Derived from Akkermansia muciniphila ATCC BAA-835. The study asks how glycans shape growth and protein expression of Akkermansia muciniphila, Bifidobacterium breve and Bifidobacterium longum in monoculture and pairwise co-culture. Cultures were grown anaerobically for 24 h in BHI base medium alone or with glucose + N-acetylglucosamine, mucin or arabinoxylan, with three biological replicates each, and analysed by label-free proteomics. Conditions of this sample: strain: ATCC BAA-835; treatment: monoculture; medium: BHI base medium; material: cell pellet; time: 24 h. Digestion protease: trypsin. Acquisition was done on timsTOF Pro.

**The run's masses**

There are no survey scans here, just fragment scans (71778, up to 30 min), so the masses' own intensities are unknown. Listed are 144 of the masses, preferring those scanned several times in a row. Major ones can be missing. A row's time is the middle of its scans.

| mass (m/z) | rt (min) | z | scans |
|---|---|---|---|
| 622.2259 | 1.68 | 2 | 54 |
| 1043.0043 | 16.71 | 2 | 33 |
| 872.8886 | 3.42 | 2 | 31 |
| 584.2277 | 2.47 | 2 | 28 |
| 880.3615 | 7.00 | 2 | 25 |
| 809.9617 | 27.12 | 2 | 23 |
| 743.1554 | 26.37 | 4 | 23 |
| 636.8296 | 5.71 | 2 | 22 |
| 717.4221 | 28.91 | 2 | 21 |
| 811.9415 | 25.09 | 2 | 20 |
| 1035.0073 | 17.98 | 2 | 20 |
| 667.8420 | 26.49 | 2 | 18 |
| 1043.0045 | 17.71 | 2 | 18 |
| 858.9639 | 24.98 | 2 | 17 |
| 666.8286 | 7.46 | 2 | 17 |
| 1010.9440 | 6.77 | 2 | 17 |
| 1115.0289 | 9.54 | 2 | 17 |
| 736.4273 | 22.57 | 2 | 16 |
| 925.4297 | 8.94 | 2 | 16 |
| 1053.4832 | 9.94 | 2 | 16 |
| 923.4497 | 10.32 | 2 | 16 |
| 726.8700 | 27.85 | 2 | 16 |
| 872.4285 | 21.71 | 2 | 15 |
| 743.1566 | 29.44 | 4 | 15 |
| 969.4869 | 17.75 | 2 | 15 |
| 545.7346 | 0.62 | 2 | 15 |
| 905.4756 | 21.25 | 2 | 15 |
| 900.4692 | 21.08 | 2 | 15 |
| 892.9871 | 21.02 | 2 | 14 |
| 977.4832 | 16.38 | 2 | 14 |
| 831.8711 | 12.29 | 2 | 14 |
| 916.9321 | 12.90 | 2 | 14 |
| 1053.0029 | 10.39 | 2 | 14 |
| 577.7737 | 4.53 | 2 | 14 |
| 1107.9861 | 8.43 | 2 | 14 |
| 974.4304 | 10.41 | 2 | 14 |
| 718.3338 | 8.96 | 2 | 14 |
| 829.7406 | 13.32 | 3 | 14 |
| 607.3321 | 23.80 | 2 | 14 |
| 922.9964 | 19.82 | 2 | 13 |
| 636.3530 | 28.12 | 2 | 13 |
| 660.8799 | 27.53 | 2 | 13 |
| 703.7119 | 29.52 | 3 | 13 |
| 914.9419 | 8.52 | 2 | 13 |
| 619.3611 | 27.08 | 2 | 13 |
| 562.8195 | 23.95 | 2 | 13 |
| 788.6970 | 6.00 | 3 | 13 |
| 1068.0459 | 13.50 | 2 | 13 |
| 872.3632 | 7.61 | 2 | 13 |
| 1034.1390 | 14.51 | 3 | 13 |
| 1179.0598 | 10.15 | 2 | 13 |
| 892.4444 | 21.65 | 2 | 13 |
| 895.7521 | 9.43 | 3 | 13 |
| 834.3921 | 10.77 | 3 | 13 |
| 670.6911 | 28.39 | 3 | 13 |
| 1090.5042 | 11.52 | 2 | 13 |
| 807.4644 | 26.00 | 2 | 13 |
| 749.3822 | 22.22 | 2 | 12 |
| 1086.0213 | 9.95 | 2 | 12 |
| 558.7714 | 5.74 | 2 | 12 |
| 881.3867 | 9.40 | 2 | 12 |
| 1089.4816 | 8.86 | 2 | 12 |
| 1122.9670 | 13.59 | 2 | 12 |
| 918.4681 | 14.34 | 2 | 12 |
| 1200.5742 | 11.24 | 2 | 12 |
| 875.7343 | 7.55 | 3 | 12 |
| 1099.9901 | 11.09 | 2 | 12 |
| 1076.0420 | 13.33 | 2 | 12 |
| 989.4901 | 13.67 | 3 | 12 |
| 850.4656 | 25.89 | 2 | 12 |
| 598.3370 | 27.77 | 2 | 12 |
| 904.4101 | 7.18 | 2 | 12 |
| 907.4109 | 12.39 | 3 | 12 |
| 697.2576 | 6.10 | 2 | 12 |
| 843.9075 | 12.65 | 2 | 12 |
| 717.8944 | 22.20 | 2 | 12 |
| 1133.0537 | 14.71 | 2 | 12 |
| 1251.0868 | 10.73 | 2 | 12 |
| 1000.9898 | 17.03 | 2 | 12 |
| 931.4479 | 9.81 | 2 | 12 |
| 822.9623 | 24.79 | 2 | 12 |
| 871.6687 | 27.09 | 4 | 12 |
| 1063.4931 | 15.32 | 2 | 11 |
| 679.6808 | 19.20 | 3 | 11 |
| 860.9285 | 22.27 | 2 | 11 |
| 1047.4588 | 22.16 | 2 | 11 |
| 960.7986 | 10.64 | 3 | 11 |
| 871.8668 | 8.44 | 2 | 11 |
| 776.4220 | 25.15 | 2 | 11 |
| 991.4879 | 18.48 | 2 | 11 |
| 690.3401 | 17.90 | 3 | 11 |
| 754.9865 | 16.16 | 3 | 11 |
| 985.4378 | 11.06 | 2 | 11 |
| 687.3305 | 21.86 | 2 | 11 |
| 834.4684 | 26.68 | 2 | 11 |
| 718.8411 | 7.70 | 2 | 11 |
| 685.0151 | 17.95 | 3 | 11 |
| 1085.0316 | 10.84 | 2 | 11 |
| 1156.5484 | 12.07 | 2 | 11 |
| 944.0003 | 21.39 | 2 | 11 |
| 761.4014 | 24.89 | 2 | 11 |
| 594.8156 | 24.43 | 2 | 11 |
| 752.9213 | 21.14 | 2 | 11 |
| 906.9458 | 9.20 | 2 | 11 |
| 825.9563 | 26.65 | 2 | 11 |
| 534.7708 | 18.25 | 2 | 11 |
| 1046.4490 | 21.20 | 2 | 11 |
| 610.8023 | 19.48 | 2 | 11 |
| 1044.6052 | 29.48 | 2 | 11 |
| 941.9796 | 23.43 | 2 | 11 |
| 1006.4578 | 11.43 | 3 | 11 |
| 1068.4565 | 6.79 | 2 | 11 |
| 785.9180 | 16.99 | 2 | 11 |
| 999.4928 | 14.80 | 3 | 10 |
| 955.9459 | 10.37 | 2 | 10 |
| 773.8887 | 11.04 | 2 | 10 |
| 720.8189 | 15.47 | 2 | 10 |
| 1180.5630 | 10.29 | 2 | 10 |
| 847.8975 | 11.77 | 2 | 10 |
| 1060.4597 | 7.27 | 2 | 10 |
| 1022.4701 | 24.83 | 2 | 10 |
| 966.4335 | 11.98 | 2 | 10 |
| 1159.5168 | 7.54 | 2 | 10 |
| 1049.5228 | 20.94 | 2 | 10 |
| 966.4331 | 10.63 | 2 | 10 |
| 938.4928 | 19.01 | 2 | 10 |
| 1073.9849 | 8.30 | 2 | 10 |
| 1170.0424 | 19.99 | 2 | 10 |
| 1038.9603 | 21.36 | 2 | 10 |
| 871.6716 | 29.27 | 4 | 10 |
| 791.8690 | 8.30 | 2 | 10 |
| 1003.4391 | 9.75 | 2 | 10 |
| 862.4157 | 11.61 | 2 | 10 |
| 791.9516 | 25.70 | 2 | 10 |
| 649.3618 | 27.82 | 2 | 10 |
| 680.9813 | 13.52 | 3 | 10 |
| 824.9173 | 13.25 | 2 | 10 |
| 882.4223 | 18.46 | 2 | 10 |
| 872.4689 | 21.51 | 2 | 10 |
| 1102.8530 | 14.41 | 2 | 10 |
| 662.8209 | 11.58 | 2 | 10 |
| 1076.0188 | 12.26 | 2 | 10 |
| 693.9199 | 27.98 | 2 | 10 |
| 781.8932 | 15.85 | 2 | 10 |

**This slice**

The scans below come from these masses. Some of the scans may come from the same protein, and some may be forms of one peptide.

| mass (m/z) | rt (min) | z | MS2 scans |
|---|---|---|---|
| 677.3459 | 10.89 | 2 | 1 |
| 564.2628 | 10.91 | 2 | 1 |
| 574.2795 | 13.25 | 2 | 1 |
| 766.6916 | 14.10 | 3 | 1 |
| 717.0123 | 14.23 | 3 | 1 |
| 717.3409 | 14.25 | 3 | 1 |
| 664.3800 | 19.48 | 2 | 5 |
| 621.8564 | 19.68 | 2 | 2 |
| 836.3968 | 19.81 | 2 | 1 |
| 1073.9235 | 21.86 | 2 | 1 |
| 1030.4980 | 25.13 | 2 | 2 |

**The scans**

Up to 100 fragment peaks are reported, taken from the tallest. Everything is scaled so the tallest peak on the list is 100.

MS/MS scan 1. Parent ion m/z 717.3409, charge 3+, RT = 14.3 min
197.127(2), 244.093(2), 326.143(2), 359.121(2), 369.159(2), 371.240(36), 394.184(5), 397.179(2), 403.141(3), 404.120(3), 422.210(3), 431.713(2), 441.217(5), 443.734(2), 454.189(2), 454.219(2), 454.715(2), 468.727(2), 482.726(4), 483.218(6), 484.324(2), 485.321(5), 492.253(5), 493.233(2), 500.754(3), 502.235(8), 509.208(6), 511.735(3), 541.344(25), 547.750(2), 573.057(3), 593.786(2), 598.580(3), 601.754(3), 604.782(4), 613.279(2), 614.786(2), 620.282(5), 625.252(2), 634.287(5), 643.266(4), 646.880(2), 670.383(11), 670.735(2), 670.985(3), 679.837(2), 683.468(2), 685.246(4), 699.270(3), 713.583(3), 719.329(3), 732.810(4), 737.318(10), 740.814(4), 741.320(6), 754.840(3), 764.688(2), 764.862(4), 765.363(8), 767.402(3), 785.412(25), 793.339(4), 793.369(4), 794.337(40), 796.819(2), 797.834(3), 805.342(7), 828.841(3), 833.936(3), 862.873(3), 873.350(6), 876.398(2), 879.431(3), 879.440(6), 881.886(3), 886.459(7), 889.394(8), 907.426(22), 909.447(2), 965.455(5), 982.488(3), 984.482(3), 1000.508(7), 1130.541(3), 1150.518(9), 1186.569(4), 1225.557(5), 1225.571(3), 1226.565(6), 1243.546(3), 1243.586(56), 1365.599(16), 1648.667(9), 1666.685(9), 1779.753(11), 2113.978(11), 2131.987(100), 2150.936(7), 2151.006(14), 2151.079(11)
Possible peptides:
  HAGQDLN(+0.98)GIGGENTDEGLPVR 99%
Explained peaks:
197.13	internal PV
244.09	internal QD
369.16	b(7)^2
371.24	y(3)
394.18	b(4)
403.14	internal TDEG
443.73	y(8)^2
454.22	b(9)^2
482.73	b(10)^2
484.32	y(4)
500.75	y(9)^2
502.24	b(11)-18^2
509.21	b(5)
541.34	y(5)
593.79	y(11)^2
670.38	y(6)
737.32	b(7)
740.81	b(15)^2
741.32	b(15)^2 13C
764.86	y(15)^2
765.36	y(15)^2 13C
767.40	y(7)-18
785.41	y(7)
794.34	b(8)
796.82	b(16)-17^2
805.34	b(16)^2
879.43	a(9)
881.89	b(18)-17^2
886.46	y(8)
907.43	b(9)
982.49	y(9)-18
1000.51	y(9)
1150.52	b(12)
1186.57	y(11)
1225.57	y(12)-18
1226.57	y(12)-17
1243.59	y(12)
1365.60	b(14)
1648.67	b(17)-18
1666.69	b(17)
1779.75	b(18)

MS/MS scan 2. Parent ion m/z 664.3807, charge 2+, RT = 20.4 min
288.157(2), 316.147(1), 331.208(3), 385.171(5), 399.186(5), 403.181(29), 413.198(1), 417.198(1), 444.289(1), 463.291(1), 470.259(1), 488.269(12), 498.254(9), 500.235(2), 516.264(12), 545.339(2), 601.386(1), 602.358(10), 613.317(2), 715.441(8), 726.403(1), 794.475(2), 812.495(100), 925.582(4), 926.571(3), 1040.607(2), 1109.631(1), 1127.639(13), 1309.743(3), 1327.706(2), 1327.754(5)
Possible peptides:
  TVSDIPLGTLVGR 99%
Explained peaks:
288.16	b(3)
316.15	internal SDI
331.21	y(3)
385.17	b(4)-18
403.18	b(4)
444.29	y(4)
463.29	y(9)^2
488.27	a(5)
498.25	b(5)-18
516.26	b(5)
545.34	y(5)
602.36	y(6)
613.32	b(6)
715.44	y(7)
726.40	b(7)
812.50	y(8)
925.58	y(9)
1040.61	y(10)
1109.63	y(11)-18
1127.64	y(11)
1327.75	p

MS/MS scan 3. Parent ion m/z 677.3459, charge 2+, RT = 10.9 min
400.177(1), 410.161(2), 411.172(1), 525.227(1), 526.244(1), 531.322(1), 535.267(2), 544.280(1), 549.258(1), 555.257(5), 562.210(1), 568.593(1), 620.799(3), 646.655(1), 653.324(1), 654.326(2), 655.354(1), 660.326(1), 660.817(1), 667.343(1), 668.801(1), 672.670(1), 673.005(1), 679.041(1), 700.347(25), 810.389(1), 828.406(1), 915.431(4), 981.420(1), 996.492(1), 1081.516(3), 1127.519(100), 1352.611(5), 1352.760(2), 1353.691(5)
Possible peptides:
  ILPDSQPPTEEK 90%
Explained peaks:
525.23	internal PDSQP
555.26	y(10)-18^2
620.80	y(11)^2
700.35	y(6)
810.39	y(7)-18
828.41	y(7)
915.43	y(8)
1127.52	y(10)
1353.69	p

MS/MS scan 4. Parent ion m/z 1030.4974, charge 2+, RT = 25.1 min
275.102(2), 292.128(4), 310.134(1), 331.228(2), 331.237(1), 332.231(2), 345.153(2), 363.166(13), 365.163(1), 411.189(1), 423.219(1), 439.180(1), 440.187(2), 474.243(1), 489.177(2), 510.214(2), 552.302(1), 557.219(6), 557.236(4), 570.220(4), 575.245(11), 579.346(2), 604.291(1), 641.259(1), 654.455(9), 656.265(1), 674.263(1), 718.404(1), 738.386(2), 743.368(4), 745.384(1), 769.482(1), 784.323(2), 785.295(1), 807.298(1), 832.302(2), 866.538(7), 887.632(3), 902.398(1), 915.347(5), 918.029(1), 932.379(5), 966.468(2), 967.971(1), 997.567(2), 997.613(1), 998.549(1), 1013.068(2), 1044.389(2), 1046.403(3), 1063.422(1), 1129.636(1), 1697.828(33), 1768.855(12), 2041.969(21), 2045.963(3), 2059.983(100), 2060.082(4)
Possible peptides:
  QYAPDPEMMMPDPIIALK 99%
Explained peaks:
275.10	b(2)-17
292.13	b(2)
331.24	y(3)
345.15	b(3)-18
363.17	b(3)
439.18	internal PDPE
557.24	b(5)-18
570.22	internal PDPEM
575.25	b(5)
654.46	y(6)
769.48	y(7)
866.54	y(8)
915.35	b(8)-17
932.38	b(8)
966.47	y(17)^2
997.57	y(9)
1046.40	b(9)-17
1063.42	b(9)
1697.83	y(15)
1768.86	y(16)
2059.98	p

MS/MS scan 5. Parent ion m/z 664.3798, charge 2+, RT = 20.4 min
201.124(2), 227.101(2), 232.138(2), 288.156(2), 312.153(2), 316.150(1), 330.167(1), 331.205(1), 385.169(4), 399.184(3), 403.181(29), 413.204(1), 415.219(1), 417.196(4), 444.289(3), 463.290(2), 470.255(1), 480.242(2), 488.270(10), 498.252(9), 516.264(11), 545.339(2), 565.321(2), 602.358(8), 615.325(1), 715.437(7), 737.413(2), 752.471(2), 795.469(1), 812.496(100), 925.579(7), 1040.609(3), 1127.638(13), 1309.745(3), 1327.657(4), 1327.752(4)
The same precursor as scan 2 and at about the same time. Shared peaks include scan 2's y(5), y(6), y(7), y(8), y(9), y(9)^2, y(10) and y(11).
Possible peptides:
  TVSDIPLGTLVGR 99%
Explained peaks:
201.12	b(2)
232.14	y(2)
288.16	b(3)
316.15	internal SDI
331.21	y(3)
385.17	b(4)-18
403.18	b(4)
413.20	internal SDIP
415.22	internal VSDI
444.29	y(4)
463.29	y(9)^2
488.27	a(5)
498.25	b(5)-18
516.26	b(5)
545.34	y(5)
602.36	y(6)
715.44	y(7)
795.47	y(8)-17
812.50	y(8)
925.58	y(9)
1040.61	y(10)
1127.64	y(11)
1327.75	p

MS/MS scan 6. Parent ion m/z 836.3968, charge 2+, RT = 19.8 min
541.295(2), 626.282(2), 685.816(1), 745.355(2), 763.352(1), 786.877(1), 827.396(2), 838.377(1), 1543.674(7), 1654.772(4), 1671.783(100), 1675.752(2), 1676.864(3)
Possible peptides: unidentified

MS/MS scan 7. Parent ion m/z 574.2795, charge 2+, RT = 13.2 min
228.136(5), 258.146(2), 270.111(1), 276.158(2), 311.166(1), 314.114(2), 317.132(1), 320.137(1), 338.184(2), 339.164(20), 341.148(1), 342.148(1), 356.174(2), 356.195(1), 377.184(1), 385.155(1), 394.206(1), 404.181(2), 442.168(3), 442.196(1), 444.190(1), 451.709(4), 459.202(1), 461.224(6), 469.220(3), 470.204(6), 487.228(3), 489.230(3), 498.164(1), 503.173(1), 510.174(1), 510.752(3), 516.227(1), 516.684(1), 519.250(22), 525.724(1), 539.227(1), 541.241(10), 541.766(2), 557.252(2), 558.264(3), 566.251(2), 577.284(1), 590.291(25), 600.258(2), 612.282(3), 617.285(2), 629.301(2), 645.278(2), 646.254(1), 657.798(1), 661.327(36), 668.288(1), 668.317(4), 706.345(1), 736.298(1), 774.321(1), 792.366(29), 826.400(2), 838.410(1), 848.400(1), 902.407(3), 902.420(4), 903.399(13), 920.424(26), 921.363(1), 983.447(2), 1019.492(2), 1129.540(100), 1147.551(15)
Possible peptides:
  QVQMAAGWEK 99%
Explained peaks:
228.14	b(2)
258.15	y(2)-18
276.16	y(2)
338.18	b(3)-18
339.16	b(3)-17
356.20	b(3)
451.71	y(8)-18^2
469.22	b(4)-18
470.20	b(4)-17
487.23	b(4)
519.25	y(4)
541.24	b(5)-17
558.26	b(5)
590.29	y(5)
612.28	b(6)-17
629.30	b(6)
661.33	y(6)
668.32	b(7)-18
792.37	y(7)
902.42	y(8)-18
903.40	y(8)-17
920.42	y(8)
983.45	b(9)-18
1019.49	y(9)
1147.55	p

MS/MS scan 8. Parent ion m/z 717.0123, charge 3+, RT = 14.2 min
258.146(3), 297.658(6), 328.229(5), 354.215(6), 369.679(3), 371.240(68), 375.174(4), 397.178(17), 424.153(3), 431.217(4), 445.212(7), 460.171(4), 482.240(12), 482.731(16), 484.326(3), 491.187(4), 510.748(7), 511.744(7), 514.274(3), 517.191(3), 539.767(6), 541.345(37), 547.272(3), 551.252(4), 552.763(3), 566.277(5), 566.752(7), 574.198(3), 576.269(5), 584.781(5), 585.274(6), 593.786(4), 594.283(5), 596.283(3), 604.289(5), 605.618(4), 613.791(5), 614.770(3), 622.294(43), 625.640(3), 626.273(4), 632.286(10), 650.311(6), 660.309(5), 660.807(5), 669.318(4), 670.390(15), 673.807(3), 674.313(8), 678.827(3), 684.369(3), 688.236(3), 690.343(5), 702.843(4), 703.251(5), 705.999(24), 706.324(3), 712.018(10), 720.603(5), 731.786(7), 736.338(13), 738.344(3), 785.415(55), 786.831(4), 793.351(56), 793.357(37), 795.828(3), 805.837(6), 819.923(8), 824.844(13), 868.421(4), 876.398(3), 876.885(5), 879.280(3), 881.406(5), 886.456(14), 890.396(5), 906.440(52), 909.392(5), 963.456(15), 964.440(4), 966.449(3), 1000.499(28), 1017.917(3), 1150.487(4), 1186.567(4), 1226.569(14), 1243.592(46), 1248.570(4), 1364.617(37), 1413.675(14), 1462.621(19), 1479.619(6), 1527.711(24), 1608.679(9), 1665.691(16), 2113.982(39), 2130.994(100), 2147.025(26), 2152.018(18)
Relative to scan 1, the neutral mass is about 0.99 Da lighter. Recurring here: that scan's y(5), y(6), y(7), y(8), y(9), y(11), y(11)^2 and y(12). Shifted by that mass, divided by the ion's charge: scan 1's b(7) to 736.34, b(8) to 793.36, b(9) to 906.44, b(10)^2 to 482.24, b(14) to 1364.62.
Possible peptides:
  HAGQDLNGIGGENTDEGLPVR 99%
Explained peaks:
354.22	y(3)-17
371.24	y(3)
397.18	b(8)^2
445.21	b(9)-17^2
482.24	b(10)^2
484.33	y(4)
510.75	b(11)^2
541.35	y(5)
566.75	b(12)-17^2
584.78	y(11)-18^2
585.27	y(11)-17^2
593.79	y(11)^2
594.28	y(11)^2 13C
604.29	b(6)-18
613.79	y(12)-17^2
622.29	b(6)
632.29	b(13)^2
670.39	y(6)
673.81	b(14)-18^2
674.31	b(14)-17^2
736.34	b(7)
785.42	y(7)
793.36	b(8)
795.83	b(16)-18^2
824.84	b(17)-17^2
886.46	y(8)
906.44	b(9)
963.46	b(10)
1000.50	y(9)
1186.57	y(11)
1226.57	y(12)-17
1243.59	y(12)
1364.62	b(14)
1413.68	y(14)
1462.62	b(15)-17
1479.62	b(15)
1527.71	y(15)
1608.68	b(16)
1665.69	b(17)

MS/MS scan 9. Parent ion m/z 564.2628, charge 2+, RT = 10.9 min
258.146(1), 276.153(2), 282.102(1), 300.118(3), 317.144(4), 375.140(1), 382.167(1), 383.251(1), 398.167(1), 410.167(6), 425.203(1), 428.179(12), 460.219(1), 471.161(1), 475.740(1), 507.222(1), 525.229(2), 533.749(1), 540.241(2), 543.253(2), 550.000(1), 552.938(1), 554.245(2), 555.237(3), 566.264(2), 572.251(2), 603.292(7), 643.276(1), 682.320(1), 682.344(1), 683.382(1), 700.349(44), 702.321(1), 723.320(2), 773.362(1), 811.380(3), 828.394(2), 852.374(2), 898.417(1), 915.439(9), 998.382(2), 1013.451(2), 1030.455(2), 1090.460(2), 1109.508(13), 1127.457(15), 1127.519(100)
Relative to scan 3, this peptide measures about 226.17 Da lighter. Shared peaks include that scan's y(6), y(7) and y(8).
Possible peptides:
  PDSQPPTEEK 99%
Explained peaks:
258.15	y(2)-18
276.15	y(2)
300.12	b(3)
410.17	b(4)-18
425.20	internal PPTE
428.18	b(4)
507.22	b(5)-18
525.23	b(5)
554.25	internal PPTEE
603.29	y(5)
682.34	y(6)-18
700.35	y(6)
723.32	b(7)
811.38	y(7)-17
828.39	y(7)
852.37	b(8)
898.42	y(8)-17
915.44	y(8)
1013.45	y(9)-17
1030.46	y(9)
1127.52	p

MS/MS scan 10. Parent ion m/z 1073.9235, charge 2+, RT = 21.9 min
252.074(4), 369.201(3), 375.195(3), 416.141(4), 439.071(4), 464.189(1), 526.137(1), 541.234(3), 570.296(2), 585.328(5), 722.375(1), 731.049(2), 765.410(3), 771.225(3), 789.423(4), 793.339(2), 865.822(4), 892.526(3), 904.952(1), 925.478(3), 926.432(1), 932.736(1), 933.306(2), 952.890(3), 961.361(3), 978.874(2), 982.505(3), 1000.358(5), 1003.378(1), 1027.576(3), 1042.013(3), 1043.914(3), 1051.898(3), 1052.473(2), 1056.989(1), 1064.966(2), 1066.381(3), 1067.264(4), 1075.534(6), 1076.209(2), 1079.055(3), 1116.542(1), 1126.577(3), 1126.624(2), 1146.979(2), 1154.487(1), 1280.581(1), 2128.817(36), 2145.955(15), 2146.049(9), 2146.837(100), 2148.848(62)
Possible peptides: unidentified

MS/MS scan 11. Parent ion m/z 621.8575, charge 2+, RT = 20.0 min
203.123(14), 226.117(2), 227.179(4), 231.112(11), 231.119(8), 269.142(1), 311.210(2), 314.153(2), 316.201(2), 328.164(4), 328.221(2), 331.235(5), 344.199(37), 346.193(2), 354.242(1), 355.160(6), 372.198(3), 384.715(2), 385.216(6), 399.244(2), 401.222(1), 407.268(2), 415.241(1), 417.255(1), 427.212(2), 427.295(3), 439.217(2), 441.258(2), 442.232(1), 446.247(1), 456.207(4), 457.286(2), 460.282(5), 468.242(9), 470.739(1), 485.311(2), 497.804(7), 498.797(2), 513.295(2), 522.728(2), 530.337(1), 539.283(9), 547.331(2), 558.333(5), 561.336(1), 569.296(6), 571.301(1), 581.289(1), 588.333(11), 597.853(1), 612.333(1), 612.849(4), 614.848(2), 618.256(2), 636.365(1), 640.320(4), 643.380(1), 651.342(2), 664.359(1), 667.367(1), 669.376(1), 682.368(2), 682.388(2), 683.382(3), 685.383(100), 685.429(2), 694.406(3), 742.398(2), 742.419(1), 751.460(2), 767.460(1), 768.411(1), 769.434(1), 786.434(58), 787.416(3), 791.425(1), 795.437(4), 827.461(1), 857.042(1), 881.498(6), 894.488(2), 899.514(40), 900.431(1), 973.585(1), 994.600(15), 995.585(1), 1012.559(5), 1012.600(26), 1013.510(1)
Possible peptides:
  MVLLTPQELAK 99%
Explained peaks:
203.12	a(2)
226.12	internal PQ
231.12	b(2)
316.20	a(3)
328.22	internal LLT
331.24	y(3)
344.20	b(3)
355.16	internal PQE
384.72	y(7)-18^2
441.26	y(8)-18^2
442.23	internal QELA
456.21	internal TPQE
457.29	b(4)
460.28	y(4)
468.24	internal PQEL
497.80	y(9)-18^2
530.34	a(5)
539.28	internal PQELA
547.33	y(10)-18^2
558.33	b(5)
571.30	y(5)-17
588.33	y(5)
612.85	p-18^2
667.37	y(6)-18
685.38	y(6)
768.41	y(7)-18
786.43	y(7)
881.50	y(8)-18
894.49	b(8)-18
899.51	y(8)
994.60	y(9)-18
995.59	y(9)-17
1012.60	y(9)

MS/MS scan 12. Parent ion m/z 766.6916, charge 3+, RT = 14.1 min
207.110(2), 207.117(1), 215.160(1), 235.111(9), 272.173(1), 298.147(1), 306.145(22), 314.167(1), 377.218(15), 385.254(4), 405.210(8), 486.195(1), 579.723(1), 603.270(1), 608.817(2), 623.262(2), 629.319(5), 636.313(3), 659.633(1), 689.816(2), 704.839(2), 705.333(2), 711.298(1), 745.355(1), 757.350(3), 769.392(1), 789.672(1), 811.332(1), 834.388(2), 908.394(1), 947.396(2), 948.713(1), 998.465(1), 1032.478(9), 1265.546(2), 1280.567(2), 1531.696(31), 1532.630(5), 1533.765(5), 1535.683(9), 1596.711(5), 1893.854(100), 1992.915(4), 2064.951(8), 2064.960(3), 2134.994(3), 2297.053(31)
Possible peptides:
  YAAVPEAGMHHNIYDEDIPR 99%
Explained peaks:
207.11	a(2)
235.11	b(2)
272.17	y(2)
306.15	b(3)
377.22	a(4)
385.25	y(3)
405.21	b(4)
623.26	internal PEAGMH
629.32	y(5)
636.31	y(10)^2
704.84	y(11)^2
834.39	y(14)^2
1032.48	y(18)^2
1596.71	y(13)
1893.85	y(16)
1992.92	y(17)
2134.99	y(19)

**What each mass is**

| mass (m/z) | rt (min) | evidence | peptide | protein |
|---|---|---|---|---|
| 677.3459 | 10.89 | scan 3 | ILPDSQPPTEEK | Peptidase M23 (B2UME7) |
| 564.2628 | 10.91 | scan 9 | PDSQPPTEEK | Peptidase M23 (B2UME7) |
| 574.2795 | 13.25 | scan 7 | QVQMAAGWEK | Peptidase M23 (B2UME7) |
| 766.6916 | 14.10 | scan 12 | YAAVPEAGMHHNIYDEDIPR | Peptidase M23 (B2UME7) |
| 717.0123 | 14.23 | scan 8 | HAGQDLNGIGGENTDEGLPVR | Peptidase M23 (B2UME7) |
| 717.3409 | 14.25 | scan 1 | HAGQDLN(+0.98)GIGGENTDEGLPVR | Peptidase M23 (B2UME7) |
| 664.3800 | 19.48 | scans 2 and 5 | TVSDIPLGTLVGR | Peptidase M23 (B2UME7) |
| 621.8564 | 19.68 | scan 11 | MVLLTPQELAK | Peptidase M23 (B2UME7) |
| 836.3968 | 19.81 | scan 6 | unknown | - |
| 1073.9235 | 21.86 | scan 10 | unknown | - |
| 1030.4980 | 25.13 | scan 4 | QYAPDPEMMMPDPIIALK | Peptidase M23 (B2UME7) |

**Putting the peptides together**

- Scans 1, 2, 3, 4, 5, 7, 8, 9, 11 and 12: 8 peptides of Peptidase M23 (Amuc_0253, B2UME7). These scans cover residues 31-50, 60-70, 106-126, 168-180, 231-258 and 275-286 of its 289 residues.